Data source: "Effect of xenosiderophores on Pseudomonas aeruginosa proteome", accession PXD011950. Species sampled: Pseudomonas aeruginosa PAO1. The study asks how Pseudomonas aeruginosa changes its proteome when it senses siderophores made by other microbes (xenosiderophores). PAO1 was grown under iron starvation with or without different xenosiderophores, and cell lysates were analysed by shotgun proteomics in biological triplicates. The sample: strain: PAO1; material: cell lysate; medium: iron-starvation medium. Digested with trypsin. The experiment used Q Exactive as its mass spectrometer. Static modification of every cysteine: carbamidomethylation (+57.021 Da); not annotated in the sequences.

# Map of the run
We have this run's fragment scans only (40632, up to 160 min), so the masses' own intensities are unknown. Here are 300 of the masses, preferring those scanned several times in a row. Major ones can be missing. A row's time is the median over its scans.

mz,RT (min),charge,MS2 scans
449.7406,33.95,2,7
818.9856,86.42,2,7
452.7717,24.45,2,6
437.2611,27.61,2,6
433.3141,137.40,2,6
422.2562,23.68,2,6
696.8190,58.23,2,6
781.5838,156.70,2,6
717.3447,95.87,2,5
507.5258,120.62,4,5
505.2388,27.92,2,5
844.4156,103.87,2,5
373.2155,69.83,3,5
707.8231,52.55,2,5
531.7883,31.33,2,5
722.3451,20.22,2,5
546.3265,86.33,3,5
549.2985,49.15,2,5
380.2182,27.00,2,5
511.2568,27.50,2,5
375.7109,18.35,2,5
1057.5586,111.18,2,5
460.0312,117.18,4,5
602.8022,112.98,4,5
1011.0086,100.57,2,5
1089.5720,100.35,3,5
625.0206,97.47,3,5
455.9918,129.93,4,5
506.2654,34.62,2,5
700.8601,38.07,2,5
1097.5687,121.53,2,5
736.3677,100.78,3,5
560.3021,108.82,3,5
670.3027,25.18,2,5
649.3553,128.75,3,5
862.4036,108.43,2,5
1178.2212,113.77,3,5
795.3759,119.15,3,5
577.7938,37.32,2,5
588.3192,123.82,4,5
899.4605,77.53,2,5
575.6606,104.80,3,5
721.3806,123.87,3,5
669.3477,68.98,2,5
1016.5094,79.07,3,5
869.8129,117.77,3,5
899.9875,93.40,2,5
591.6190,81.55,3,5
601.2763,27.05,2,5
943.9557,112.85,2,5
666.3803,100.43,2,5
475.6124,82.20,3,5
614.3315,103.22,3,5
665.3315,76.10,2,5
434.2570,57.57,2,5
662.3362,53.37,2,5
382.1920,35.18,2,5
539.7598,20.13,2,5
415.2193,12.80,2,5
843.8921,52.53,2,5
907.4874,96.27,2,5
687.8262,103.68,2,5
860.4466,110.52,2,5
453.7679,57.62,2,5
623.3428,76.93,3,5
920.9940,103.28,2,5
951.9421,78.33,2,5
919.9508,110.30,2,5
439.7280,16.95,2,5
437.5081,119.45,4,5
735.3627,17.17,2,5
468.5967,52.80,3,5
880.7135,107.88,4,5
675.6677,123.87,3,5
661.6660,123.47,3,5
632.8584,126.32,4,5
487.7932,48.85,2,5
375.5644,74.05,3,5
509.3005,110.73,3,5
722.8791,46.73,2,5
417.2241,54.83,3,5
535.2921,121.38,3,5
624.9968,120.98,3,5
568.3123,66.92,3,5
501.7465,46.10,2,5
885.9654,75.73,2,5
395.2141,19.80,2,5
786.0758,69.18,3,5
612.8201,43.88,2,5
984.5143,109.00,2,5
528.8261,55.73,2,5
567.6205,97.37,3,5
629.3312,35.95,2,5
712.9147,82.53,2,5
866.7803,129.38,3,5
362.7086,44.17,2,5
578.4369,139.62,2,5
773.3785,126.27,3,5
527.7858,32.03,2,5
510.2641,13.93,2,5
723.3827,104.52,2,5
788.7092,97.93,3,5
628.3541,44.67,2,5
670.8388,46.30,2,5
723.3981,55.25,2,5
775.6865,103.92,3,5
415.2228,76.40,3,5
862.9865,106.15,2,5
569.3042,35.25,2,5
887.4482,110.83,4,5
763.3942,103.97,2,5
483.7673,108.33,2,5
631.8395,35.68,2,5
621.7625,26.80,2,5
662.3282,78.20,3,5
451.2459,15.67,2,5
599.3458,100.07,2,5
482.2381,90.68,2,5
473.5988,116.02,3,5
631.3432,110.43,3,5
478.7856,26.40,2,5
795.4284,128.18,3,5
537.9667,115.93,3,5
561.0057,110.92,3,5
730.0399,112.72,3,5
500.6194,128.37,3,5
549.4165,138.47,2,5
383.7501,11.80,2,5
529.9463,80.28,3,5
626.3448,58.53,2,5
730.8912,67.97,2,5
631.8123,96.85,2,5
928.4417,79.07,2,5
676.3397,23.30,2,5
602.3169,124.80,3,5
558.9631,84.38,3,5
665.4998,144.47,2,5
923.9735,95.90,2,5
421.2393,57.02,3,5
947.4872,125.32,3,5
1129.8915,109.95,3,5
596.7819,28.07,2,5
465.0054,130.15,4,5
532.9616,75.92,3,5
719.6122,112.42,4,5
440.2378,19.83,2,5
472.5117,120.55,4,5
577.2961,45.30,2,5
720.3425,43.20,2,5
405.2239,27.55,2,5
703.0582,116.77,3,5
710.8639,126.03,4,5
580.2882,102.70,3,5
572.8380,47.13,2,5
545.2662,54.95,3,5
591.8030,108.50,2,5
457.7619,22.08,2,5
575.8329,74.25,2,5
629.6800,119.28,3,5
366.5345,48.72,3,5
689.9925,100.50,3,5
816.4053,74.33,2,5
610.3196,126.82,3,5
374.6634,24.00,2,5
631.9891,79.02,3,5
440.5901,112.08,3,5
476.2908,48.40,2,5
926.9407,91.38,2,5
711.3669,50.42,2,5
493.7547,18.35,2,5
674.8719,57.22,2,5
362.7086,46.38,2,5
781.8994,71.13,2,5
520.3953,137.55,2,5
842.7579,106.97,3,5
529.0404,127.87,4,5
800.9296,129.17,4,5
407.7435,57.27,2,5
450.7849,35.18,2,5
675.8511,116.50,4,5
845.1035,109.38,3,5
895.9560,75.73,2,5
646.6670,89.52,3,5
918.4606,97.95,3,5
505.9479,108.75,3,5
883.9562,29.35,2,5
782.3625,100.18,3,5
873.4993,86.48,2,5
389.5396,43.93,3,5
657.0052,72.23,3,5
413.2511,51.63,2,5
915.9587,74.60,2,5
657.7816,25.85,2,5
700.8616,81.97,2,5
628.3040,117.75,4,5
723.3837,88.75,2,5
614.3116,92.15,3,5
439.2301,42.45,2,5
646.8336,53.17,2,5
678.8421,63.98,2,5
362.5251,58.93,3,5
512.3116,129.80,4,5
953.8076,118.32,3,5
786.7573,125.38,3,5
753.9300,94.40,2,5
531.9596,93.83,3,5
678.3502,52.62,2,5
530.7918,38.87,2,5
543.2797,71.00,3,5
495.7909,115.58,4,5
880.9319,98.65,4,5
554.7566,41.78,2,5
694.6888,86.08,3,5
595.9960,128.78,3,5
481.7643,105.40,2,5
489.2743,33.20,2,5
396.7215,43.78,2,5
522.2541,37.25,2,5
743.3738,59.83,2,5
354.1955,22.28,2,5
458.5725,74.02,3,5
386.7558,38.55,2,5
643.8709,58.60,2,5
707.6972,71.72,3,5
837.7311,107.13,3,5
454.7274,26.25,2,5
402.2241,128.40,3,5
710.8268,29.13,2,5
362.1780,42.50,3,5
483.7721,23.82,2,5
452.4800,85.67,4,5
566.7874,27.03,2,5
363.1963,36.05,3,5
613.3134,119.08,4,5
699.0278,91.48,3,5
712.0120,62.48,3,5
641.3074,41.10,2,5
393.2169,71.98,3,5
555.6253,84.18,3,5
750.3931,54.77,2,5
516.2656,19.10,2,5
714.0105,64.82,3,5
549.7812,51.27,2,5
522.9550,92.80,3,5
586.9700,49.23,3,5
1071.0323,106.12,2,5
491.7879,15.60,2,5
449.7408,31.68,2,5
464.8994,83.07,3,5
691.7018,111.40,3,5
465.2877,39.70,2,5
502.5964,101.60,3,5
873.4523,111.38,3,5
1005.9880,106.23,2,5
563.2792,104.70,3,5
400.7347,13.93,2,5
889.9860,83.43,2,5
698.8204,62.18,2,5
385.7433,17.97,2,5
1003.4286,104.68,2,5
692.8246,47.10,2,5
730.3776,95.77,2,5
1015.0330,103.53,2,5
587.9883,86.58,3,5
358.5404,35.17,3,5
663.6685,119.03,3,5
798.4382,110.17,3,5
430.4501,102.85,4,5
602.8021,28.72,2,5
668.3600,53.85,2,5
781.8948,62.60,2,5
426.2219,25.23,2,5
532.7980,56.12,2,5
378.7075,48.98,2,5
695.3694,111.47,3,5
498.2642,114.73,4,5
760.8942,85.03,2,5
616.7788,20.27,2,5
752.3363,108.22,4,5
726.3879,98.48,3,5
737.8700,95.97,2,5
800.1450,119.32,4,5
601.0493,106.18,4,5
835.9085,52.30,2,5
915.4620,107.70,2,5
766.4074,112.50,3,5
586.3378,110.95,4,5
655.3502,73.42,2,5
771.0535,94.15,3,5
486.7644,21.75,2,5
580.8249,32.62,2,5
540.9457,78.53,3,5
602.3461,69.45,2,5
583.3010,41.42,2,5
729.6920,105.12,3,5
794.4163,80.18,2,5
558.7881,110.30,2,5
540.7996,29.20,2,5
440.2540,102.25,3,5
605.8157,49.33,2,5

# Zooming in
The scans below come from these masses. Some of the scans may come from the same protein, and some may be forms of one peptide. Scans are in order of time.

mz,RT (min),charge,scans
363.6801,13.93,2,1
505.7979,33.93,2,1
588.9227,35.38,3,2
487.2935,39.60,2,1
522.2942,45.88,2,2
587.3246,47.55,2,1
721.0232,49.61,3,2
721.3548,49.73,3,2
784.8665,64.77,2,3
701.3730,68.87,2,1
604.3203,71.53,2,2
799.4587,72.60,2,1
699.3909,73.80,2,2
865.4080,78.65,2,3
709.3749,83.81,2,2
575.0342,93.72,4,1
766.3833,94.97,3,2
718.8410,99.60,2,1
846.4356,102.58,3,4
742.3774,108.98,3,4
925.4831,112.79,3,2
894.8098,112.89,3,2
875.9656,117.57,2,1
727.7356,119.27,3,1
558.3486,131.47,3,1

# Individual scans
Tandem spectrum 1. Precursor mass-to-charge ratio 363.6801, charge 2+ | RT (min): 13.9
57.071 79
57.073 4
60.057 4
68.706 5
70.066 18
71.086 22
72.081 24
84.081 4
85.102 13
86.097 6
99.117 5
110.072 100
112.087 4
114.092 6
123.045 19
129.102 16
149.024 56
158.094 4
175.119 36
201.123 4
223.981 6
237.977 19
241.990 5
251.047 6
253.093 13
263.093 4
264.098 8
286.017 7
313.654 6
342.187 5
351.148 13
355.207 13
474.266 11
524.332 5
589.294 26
Possible peptides: unassigned

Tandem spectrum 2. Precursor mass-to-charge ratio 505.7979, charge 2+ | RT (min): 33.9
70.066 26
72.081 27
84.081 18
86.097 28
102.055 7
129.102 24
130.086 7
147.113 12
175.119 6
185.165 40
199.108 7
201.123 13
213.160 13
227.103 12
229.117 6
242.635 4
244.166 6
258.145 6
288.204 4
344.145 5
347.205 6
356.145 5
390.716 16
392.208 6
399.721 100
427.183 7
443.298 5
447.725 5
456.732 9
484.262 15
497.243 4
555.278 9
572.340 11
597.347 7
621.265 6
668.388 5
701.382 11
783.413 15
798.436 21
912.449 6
Possible peptides:
1. LVPEEAKPK, probability 99%
Protein: Heat-shock protein IbpA (ibpA, Q9HZ98)
Assignments: y1+ 147.11; y2+ 244.17; y4+ 443.30; y5+ 572.34; y6+ 701.38; y7+ 798.44; y7++ 399.72; b2+ 213.16; y1-H2O+ 129.10; y1-NH3+ 130.09; y7-H2O++ 390.72; a2+ 185.17; internal-PE-CO 199.11; internal-PE 227.10; internal-PEE 356.15; internal-PEEA 427.18; internal-PEEAK 555.28; imm P 70.07; imm V 72.08; imm K-NH3 84.08; imm L/I 86.10; imm E 102.06
Another precursor seems to contribute: VEDALHATR, 2+, precursor 506.27. Ions: y1+ 175.12; b2+ 229.12; b3+ 344.15; y3+ 347.21; y4+ 484.26; y5+ 597.35; y6+ 668.39; y7+ 783.41; y8+ 912.45

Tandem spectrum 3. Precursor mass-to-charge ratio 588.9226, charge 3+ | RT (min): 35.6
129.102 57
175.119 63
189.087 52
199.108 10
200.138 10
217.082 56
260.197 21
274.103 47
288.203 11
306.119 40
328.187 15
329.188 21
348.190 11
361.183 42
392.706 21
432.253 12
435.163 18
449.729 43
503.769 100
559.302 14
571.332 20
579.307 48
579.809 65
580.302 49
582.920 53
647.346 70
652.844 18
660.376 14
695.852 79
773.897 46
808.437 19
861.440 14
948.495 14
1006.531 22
Possible peptides: unassigned

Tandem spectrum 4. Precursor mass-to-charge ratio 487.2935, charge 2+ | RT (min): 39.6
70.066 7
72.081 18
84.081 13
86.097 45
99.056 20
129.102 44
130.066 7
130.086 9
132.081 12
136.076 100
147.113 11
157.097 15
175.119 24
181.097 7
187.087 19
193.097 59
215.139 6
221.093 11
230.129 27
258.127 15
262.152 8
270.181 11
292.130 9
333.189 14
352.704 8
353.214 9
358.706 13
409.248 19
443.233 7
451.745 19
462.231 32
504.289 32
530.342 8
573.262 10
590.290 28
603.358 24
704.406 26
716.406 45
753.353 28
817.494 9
Possible peptides:
1. GVLTVSGGKR, probability 99%
Protein: Heat-shock protein IbpA (ibpA, Q9HZ98)
Assignments: y1+ 175.12; y5+ 504.29; y6+ 603.36; y7+ 704.41; y7++ 352.70; y8+ 817.49; y8++ 409.25; b2+ 157.10; b3+ 270.18; b4-H2O+ 353.21; a2+ 129.10; imm V 72.08; imm K-NH3 84.08; imm L/I 86.10

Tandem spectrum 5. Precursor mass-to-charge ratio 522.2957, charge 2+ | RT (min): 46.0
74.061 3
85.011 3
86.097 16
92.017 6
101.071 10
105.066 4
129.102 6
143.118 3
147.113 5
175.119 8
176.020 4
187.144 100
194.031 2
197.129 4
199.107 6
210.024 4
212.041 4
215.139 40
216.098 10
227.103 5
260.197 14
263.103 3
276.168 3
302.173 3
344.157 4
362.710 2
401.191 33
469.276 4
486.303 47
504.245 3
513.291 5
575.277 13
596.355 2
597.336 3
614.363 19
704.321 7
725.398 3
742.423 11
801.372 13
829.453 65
Possible peptides:
1. TLSQQPLTR, probability 99%
Protein: Penicillin-binding protein activator (PA4423, Q9HVZ2)
Assignments: y1+ 175.12; y2+ 276.17; y4+ 486.30; y5+ 614.36; y6+ 742.42; y7+ 829.45; b2+ 215.14; b3+ 302.17; y4-NH3+ 469.28; y5-H2O+ 596.36; y5-NH3+ 597.34; y6-NH3+ 725.40; y6-H2O++ 362.71; b2-H2O+ 197.13; a1+ 74.06; a2+ 187.14; prec-H2O++ 513.29; internal-SQ 216.10; internal-SQQ 344.16; imm L/I 86.10; imm Q 101.07

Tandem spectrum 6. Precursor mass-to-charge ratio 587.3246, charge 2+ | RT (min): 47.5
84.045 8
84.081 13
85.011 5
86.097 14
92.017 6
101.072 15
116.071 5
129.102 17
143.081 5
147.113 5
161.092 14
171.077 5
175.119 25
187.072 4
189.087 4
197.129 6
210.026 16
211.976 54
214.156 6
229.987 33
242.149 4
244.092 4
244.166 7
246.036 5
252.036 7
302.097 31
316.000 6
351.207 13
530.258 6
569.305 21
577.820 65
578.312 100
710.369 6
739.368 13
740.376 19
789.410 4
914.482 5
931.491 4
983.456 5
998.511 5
Possible peptides: no reliable match

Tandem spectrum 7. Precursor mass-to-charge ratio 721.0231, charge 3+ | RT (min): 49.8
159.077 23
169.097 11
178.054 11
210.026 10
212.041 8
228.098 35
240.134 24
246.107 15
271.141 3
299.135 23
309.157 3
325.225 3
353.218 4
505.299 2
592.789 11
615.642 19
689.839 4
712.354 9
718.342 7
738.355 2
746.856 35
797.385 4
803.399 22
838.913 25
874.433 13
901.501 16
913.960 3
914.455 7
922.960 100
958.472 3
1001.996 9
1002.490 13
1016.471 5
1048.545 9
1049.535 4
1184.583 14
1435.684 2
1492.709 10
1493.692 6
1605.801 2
Possible peptides:
1. SASAPAALGGSQDSGNRETGTVK, probability 99%
Protein: CSD domain-containing protein (ALP65_00800, A0A3M5DA05)
Assignments: y5+ 505.30; y10+ 1048.55; y13++ 689.84; y14+ 1435.68; y14++ 718.34; y15+ 1492.71; y15++ 746.86; y16+ 1605.80; y16++ 803.40; y17++ 838.91; y18++ 874.43; y19++ 922.96; y20++ 958.47; y21++ 1002.00; b2+ 159.08; b3+ 246.11; y6-NH3++ 309.16; y19-H2O++ 913.96; y19-NH3++ 914.46; b3-H2O+ 228.10; b4-H2O+ 299.14; internal-AP 169.10; internal-APA 240.13; internal-PAAL 353.22; y21++ isotope 1002.49

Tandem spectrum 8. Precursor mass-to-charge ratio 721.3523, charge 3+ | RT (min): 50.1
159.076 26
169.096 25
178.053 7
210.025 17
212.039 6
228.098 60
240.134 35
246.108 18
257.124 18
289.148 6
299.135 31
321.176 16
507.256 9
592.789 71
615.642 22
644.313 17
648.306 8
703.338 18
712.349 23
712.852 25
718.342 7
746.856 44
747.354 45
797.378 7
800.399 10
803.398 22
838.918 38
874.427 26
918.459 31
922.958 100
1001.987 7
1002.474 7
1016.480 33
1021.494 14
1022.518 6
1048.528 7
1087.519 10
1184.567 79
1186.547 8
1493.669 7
Possible peptides:
1. SASAPAALGGSQDSGNRETGTVK as its M+1 isotope, probability 90%
Protein: CSD domain-containing protein (ALP65_00800, A0A3M5DA05)
Assignments: y10+ 1048.53; y14++ 718.34; y15++ 746.86; y16++ 803.40; y17++ 838.92; y18++ 874.43; y19++ 922.96; y21++ 1001.99; b2+ 159.08; b3+ 246.11; b3-H2O+ 228.10; b4-H2O+ 299.14; internal-AP 169.10; internal-APA 240.13; y15++ isotope 747.35

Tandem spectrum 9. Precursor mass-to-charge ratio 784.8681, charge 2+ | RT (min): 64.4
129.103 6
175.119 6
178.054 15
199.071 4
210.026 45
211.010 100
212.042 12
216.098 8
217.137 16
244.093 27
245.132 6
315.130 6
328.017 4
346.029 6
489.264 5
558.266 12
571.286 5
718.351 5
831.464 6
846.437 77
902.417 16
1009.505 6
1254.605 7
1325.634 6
Possible peptides:
1. NEAGSTYPPYNVEK, probability 90%
Protein: Heat-shock protein IbpA (ibpA, Q9HZ98)
Assignments: y4+ 489.26; y7+ 846.44; y8+ 1009.51; y11+ 1254.61; y12+ 1325.63; b2+ 244.09; b3+ 315.13; y1-H2O+ 129.10; a2+ 216.10; internal-PPYNV 571.29

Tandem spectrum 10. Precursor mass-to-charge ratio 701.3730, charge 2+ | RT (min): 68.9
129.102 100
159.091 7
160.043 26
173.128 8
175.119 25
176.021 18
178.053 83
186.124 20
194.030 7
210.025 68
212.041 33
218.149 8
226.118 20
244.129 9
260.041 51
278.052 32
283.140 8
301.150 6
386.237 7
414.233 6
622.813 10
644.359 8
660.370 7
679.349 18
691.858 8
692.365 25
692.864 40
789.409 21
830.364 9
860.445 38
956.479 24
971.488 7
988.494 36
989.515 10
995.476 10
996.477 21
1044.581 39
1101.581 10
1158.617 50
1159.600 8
Possible peptides:
1. DKGLQAEDVIASR, probability 99%
Protein: CSD domain-containing protein (ALP65_00800, A0A3M5DA05)
Assignments: y1+ 175.12; y6+ 660.37; y7+ 789.41; y8+ 860.45; y9+ 988.49; y10+ 1101.58; y11+ 1158.62; b2+ 244.13; b3+ 301.15; b4+ 414.23; b9+ 956.48; y9-NH3+ 971.49; b2-H2O+ 226.12; b3-H2O+ 283.14; a4+ 386.24; prec-H2O++ 692.37; prec-NH3++ 692.86

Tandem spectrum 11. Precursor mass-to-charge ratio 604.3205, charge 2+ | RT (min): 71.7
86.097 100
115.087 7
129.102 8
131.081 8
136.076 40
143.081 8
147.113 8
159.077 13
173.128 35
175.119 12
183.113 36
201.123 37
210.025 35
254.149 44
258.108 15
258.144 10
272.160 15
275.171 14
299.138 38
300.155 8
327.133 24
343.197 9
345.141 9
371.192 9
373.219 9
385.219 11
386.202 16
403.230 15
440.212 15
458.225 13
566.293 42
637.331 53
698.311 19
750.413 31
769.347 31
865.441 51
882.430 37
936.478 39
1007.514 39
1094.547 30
Possible peptides:
1. LSAADLAYQQK, probability 99%
Protein: Penicillin-binding protein activator (PA4423, Q9HVZ2)
Assignments: y1+ 147.11; y2+ 275.17; y3+ 403.23; y4+ 566.29; y5+ 637.33; y6+ 750.41; y7+ 865.44; y8+ 936.48; y9+ 1007.51; y10+ 1094.55; b2+ 201.12; b3+ 272.16; b4+ 343.20; b5+ 458.23; y1-H2O+ 129.10; y2-NH3+ 258.14; y3-H2O+ 385.22; y3-NH3+ 386.20; b2-H2O+ 183.11; b3-H2O+ 254.15; b5-H2O+ 440.21; a2+ 173.13; internal-AA-CO 115.09; internal-SA-CO 131.08; internal-AA 143.08; internal-SA 159.08; internal-AAD 258.11; internal-ADL 300.16; internal-SAAD 345.14; internal-AADL 371.19; imm L/I 86.10; imm Y 136.08

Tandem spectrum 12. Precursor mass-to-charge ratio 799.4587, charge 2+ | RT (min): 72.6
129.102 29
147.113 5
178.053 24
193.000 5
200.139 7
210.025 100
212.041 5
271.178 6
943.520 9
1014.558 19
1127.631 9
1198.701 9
Possible peptides:
1. AKAQALAADGQVLAAAK as its M+1 isotope, probability 90%
Protein: Penicillin-binding protein activator (PA4423, Q9HVZ2)
Assignments: y1+ 147.11; y10+ 943.52; y11+ 1014.56; y12+ 1127.63; y13+ 1198.70; b2+ 200.14; b3+ 271.18; y1-H2O+ 129.10

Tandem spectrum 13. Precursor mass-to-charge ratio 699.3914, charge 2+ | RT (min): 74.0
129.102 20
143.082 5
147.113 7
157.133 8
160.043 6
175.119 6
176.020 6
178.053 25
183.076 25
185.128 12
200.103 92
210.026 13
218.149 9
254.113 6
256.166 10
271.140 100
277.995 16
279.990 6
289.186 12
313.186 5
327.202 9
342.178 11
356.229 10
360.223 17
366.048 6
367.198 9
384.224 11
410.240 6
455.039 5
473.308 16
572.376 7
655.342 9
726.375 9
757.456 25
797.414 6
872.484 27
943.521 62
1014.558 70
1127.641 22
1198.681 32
Possible peptides:
1. AQALAADGQVLAAAK, probability 99%
Protein: Penicillin-binding protein activator (PA4423, Q9HVZ2)
Assignments: y1+ 147.11; y2+ 218.15; y3+ 289.19; y4+ 360.22; y5+ 473.31; y6+ 572.38; y8+ 757.46; y9+ 872.48; y10+ 943.52; y11+ 1014.56; y12+ 1127.64; y13+ 1198.68; b2+ 200.10; b3+ 271.14; b4+ 384.22; y1-H2O+ 129.10; b2-NH3+ 183.08; b3-NH3+ 254.11; b4-NH3+ 367.20; a4+ 356.23; internal-AA 143.08; internal-AL-CO 157.13; internal-AL 185.13; internal-ALA 256.17; internal-QAL 313.19; internal-ALAA 327.20

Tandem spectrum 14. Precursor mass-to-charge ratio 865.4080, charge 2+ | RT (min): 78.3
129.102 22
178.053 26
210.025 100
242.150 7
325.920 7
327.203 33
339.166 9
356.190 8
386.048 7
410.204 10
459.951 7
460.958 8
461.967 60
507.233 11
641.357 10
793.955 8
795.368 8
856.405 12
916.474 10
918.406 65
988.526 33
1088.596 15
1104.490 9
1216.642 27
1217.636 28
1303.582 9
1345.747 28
Possible peptides:
1. QQVAAQWPQAN[Deamidated]GSMGR, probability 90%
Protein: Penicillin-binding protein activator (PA4423, Q9HVZ2)
Assignments: y5+ 507.23; y9+ 918.41; y10+ 1104.49; y12+ 1303.58; b3+ 356.19; b3-NH3+ 339.17; b4-NH3+ 410.20; b7-NH3+ 795.37; prec-H2O++ 856.41; internal-VAA 242.15

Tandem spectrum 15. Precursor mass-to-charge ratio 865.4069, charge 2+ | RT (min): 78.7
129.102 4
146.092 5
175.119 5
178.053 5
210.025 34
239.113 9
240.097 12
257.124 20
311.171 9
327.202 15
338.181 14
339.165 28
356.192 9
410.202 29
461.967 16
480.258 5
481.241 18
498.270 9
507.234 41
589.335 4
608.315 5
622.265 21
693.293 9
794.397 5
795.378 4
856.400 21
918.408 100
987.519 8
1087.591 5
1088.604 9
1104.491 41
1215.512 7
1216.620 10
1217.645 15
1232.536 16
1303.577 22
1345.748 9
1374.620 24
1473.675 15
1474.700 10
The same precursor as scan 14 and at about the same time. Shared peaks include that scan's b3+, y5+, y9+, y10+ and y12+.
Possible peptides:
1. QQVAAQWPQAN[Deamidated]GSMGR, probability 99%
Protein: Penicillin-binding protein activator (PA4423, Q9HVZ2)
Assignments: y1+ 175.12; y5+ 507.23; y6+ 622.27; y7+ 693.29; y9+ 918.41; y10+ 1104.49; y11+ 1232.54; y12+ 1303.58; y13+ 1374.62; y14+ 1473.68; b2+ 257.12; b3+ 356.19; b5+ 498.27; y11-NH3+ 1215.51; b2-H2O+ 239.11; b2-NH3+ 240.10; b3-H2O+ 338.18; b3-NH3+ 339.17; b4-NH3+ 410.20; b5-H2O+ 480.26; b5-NH3+ 481.24; b6-H2O+ 608.32; b7-H2O+ 794.40; b7-NH3+ 795.38; prec-H2O++ 856.40

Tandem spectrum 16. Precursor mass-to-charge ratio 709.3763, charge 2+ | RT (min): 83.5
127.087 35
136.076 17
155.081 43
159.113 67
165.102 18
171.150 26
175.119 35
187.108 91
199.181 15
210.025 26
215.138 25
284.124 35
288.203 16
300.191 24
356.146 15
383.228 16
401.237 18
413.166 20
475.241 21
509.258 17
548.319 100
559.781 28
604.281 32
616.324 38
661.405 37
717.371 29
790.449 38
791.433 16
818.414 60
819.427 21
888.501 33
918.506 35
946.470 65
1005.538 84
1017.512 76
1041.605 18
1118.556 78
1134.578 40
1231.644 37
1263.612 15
Possible peptides:
1. SVLTAQTIEHYR, probability 99%
Protein: Cell division protein ZipA (zipA, Q9I3I5)
Assignments: y1+ 175.12; y3+ 475.24; y4+ 604.28; y5+ 717.37; y6+ 818.41; y7+ 946.47; y8+ 1017.51; y8++ 509.26; y9+ 1118.56; y9++ 559.78; y10+ 1231.64; y10++ 616.32; b2+ 187.11; b3+ 300.19; b4+ 401.24; b4-H2O+ 383.23; a2+ 159.11; internal-LT 215.14; imm Y 136.08
Another precursor seems to contribute: GPEESQELPYIR, 2+, precursor 709.35. Ions: b2+ 155.08; b3+ 284.12; y2+ 288.20; b4+ 413.17; y4+ 548.32; y5+ 661.41; y6+ 790.45; y7+ 918.51; y8+ 1005.54; y9+ 1134.58; y10+ 1263.61

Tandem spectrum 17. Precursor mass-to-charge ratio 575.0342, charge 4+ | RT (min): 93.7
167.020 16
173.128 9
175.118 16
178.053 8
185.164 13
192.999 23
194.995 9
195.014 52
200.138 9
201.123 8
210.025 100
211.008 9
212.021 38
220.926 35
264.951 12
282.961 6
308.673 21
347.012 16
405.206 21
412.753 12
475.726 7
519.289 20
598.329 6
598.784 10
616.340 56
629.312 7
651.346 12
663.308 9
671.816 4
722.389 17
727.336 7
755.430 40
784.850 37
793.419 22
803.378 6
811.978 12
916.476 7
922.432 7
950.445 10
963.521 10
Possible peptides:
1. VVEHREPSFDEQDLPSVSAR, probability 90%
Protein: Cell division protein ZipA (zipA, Q9I3I5)
Assignments: y1+ 175.12; y5+ 519.29; y6+ 616.34; y6++ 308.67; b10++ 598.78; b11++ 663.31; b12++ 727.34; b13++ 784.85; y6-H2O+ 598.33

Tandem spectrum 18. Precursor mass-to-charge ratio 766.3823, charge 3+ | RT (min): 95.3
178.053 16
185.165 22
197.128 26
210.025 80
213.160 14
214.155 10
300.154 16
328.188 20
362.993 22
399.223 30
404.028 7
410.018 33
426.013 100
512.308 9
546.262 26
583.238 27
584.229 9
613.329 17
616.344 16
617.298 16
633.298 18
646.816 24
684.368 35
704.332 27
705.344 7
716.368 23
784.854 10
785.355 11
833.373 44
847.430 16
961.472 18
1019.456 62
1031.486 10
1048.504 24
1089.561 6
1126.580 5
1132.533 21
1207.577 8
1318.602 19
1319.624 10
Possible peptides:
1. IVDDEKTFTSAPYIVAGNAER as its M+1 isotope, probability 85%
Protein: LysM domain-containing protein (PA0020, Q9I7A7)
Assignments: y5+ 546.26; y6+ 617.30; y7+ 716.37; y10+ 1089.56; b2+ 213.16; b3+ 328.19; b11+ 1207.58; b18++ 961.47; b9-H2O+ 1031.49; a2+ 185.17

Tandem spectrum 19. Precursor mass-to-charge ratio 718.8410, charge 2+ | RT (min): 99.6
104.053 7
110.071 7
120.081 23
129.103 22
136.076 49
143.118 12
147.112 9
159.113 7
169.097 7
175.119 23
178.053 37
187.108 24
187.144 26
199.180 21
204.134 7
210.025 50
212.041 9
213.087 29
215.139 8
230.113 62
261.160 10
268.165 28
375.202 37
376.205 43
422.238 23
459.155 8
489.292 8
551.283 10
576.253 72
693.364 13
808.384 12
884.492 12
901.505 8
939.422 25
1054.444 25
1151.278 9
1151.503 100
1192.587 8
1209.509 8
Possible peptides:
1. VSVPDMDAAEAFGK, probability 99%
Protein: 4-hydroxy-3-methylbut-2-en-1-yl diphosphate synthase (flavodoxin) (ispG, Q9HXJ4)
Assignments: y1+ 147.11; y2+ 204.13; y4+ 422.24; y5+ 551.28; y7+ 693.36; y8+ 808.38; y9+ 939.42; y10+ 1054.44; y11+ 1151.50; y11++ 576.25; b2+ 187.11; y1-H2O+ 129.10; b2-H2O+ 169.10; b3-H2O+ 268.17; a2+ 159.11; internal-PD 213.09; internal-PDMD 459.16; imm M 104.05; imm F 120.08

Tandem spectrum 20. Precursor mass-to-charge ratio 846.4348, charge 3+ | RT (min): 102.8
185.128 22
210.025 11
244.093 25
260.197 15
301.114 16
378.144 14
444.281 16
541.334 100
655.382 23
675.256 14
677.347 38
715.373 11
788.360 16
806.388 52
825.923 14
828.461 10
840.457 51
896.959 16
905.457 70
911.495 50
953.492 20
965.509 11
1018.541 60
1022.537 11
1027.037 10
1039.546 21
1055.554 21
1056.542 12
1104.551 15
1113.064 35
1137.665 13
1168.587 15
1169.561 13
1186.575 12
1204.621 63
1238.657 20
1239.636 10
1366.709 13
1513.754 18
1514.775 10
Possible peptides:
1. ALQDGFLAAHFQAQQAGQNPPSIK, probability 99%
Protein: Penicillin-binding protein activator (PA4423, Q9HVZ2)
Assignments: y2+ 260.20; y4+ 444.28; y5+ 541.33; y6+ 655.38; y8+ 840.46; y9+ 911.50; y10+ 1039.55; y12+ 1238.66; y13+ 1366.71; y15++ 825.92; y17++ 896.96; y18++ 953.49; y19++ 1027.04; y20++ 1055.55; y21++ 1113.06; b2+ 185.13; y10-NH3+ 1022.54; y21-NH3++ 1104.55; y22-NH3++ 1168.59; internal-QD 244.09; internal-QDG 301.11

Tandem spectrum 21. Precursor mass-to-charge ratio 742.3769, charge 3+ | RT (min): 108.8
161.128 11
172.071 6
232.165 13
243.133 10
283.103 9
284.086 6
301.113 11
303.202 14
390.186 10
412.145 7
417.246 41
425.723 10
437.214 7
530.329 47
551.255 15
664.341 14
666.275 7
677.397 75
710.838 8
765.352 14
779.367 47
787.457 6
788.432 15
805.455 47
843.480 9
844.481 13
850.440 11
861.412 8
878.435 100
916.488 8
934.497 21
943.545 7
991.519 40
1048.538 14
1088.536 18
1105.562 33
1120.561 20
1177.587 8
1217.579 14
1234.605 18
Possible peptides: no confident match

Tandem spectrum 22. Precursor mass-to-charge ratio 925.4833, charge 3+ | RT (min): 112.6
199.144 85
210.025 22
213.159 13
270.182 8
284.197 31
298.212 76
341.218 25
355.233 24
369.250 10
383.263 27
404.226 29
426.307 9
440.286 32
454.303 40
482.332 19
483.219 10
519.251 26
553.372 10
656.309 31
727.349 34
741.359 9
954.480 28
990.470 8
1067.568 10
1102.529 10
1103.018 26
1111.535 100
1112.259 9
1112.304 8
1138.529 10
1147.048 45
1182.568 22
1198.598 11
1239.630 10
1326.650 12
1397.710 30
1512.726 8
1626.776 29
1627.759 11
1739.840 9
Possible peptides:
1. VVVIAAPEQQLNDAQMLNLAHDSAAR, probability 99%
Protein: Bacterial virulence domain-containing protein (PA0919, Q9I538)
Assignments: y4+ 404.23; y5+ 519.25; y6+ 656.31; y7+ 727.35; y9+ 954.48; y10+ 1067.57; y11+ 1198.60; y12+ 1326.65; y13+ 1397.71; y14+ 1512.73; y15+ 1626.78; y16+ 1739.84; y20++ 1111.54; y21++ 1147.05; y22++ 1182.57; b2+ 199.14; b3+ 298.21; b5+ 482.33; b6+ 553.37; y20-H2O++ 1102.53; y20-NH3++ 1103.02; y21-NH3++ 1138.53; internal-VI 213.16; internal-VIA 284.20; internal-LNL 341.22; internal-VIAA 355.23; internal-VVIA 383.26; internal-PEQQ 483.22

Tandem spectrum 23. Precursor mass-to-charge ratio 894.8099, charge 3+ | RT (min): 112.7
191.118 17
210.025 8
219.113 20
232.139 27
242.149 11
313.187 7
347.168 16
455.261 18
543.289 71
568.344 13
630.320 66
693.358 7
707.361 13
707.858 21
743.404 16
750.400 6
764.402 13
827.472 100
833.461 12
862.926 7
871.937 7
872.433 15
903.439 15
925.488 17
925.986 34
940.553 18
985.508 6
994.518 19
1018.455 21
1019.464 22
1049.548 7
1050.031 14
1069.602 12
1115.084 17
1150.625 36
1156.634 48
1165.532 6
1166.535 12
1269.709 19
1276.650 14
Possible peptides:
1. AALQALQHPSMQHLSELPVTQQVR, probability 90%
Protein: Penicillin-binding protein activator (PA4423, Q9HVZ2)
Assignments: y7+ 827.47; y8+ 940.55; y9+ 1069.60; y10+ 1156.63; y11+ 1269.71; y16++ 925.49; b5+ 455.26; b6+ 568.34; b8+ 833.46; b12+ 1276.65; b13++ 707.36; b16++ 871.94; y17-NH3++ 985.51; b12-NH3++ 630.32; b16-H2O++ 862.93; internal-LQ 242.15; internal-ALQ 313.19; b13++ isotope 707.86; y16++ isotope 925.99

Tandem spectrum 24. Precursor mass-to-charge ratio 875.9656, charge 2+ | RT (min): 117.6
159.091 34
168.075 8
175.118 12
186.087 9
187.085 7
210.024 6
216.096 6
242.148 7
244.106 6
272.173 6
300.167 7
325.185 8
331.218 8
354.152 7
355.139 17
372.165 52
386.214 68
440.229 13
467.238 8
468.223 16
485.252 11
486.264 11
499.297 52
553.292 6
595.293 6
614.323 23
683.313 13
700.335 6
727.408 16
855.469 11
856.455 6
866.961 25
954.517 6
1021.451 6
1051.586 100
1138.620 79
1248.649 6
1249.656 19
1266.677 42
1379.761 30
Possible peptides:
1. QGWLQSPVQIDLPGGR, probability 99%
Protein: Diaminopimelate epimerase (dapF, Q51564)
Assignments: y1+ 175.12; y4+ 386.21; y5+ 499.30; y6+ 614.32; y7+ 727.41; y8+ 855.47; y10+ 1051.59; y11+ 1138.62; y12+ 1266.68; y13+ 1379.76; b2+ 186.09; b3+ 372.17; b4+ 485.25; b6+ 700.34; y12-NH3+ 1249.66; b2-H2O+ 168.08; b3-H2O+ 354.15; b3-NH3+ 355.14; b4-H2O+ 467.24; b4-NH3+ 468.22; b5-H2O+ 595.29; b6-NH3+ 683.31; prec-H2O++ 866.96; internal-QS 216.10; internal-LQ 242.15; internal-GW 244.11; internal-PVQ 325.19; internal-PVQID 553.29; imm W 159.09

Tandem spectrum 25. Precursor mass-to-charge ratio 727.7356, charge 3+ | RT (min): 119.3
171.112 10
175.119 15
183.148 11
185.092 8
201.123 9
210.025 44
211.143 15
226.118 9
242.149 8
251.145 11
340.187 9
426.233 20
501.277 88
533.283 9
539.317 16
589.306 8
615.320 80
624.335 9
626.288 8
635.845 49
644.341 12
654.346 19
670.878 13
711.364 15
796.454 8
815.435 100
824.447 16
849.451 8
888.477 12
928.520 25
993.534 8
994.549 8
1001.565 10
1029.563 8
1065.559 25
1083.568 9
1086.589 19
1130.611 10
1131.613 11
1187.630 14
Possible peptides:
1. AVPSLQIDGLTGTLSLNPTQR, probability 98%
Protein: Penicillin-binding protein activator (PA4423, Q9HVZ2)
Assignments: y1+ 175.12; y4+ 501.28; y4++ 251.15; y5+ 615.32; y7+ 815.44; y8+ 928.52; y9+ 1029.56; y10+ 1086.59; y11+ 1187.63; b2+ 171.11; b8+ 824.45; b10+ 994.55; a8+ 796.45; internal-PS 185.09; internal-SL 201.12; internal-LQ 242.15; internal-PSLQ 426.23; internal-PSLQI 539.32; internal-PSLQID 654.35

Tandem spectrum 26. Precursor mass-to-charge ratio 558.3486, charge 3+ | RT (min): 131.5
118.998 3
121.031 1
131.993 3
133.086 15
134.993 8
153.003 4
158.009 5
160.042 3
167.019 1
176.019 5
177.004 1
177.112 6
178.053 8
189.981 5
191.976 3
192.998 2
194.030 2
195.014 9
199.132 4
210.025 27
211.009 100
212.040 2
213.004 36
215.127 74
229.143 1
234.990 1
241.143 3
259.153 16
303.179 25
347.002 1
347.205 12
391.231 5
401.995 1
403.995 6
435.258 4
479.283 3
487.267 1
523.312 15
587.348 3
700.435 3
Possible peptides: none found

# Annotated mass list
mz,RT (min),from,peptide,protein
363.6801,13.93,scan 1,unlabelled,-
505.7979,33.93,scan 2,LVPEEAKPK,ibpA
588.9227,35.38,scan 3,unlabelled,-
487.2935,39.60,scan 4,GVLTVSGGKR,ibpA
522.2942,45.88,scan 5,TLSQQPLTR,Penicillin-binding protein activator (Q9HVZ2)
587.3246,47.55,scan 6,unlabelled,-
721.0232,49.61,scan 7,SASAPAALGGSQDSGNRETGTVK,CSD domain-containing protein (A0A3M5DA05)
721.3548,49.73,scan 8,SASAPAALGGSQDSGNRETGTVK as its M+1 isotope,CSD domain-containing protein (A0A3M5DA05)
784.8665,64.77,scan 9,NEAGSTYPPYNVEK,ibpA
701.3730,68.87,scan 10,DKGLQAEDVIASR,CSD domain-containing protein (A0A3M5DA05)
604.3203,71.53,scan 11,LSAADLAYQQK,Penicillin-binding protein activator (Q9HVZ2)
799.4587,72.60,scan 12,AKAQALAADGQVLAAAK as its M+1 isotope,Penicillin-binding protein activator (Q9HVZ2)
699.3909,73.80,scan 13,AQALAADGQVLAAAK,Penicillin-binding protein activator (Q9HVZ2)
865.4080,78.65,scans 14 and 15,QQVAAQWPQAN[Deamidated]GSMGR,Penicillin-binding protein activator (Q9HVZ2)
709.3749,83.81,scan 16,SVLTAQTIEHYR,zipA
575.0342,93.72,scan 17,VVEHREPSFDEQDLPSVSAR,zipA
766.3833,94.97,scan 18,IVDDEKTFTSAPYIVAGNAER as its M+1 isotope,LysM domain-containing protein (Q9I7A7)
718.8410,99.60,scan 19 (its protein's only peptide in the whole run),VSVPDMDAAEAFGK,ispG (rests on one peptide)
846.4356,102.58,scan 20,ALQDGFLAAHFQAQQAGQNPPSIK,Penicillin-binding protein activator (Q9HVZ2)
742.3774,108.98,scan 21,unlabelled,-
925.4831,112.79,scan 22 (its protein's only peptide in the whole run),VVVIAAPEQQLNDAQMLNLAHDSAAR,Bacterial virulence domain-containing protein (Q9I538) (rests on one peptide)
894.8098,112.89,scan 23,AALQALQHPSMQHLSELPVTQQVR,Penicillin-binding protein activator (Q9HVZ2)
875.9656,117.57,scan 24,QGWLQSPVQIDLPGGR,dapF
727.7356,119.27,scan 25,AVPSLQIDGLTGTLSLNPTQR,Penicillin-binding protein activator (Q9HVZ2)
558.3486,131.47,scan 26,unlabelled,-

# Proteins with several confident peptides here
- Scans 2, 4 and 9: 3 peptides of Heat-shock protein IbpA (ibpA, Q9HZ98). These scans cover residues 30-43, 70-79 and 127-135 of its 149 residues.
- Scans 5, 11, 12, 13, 14, 15, 20, 23 and 25: 8 peptides of Penicillin-binding protein activator (PA4423, Q9HVZ2). These scans cover residues 59-69, 110-133, 137-153, 243-251, 268-291, 526-541 and 561-581 of its 604 residues.
- Scans 7, 8 and 10: 2 peptides of CSD domain-containing protein (ALP65_00800, A0A3M5DA05). These scans cover residues 121-143 and 191-203 of its 235 residues.
- Scans 16 and 17: 2 peptides of Cell division protein ZipA (zipA, Q9I3I5). These scans cover residues 62-81 and 263-274 of its 289 residues.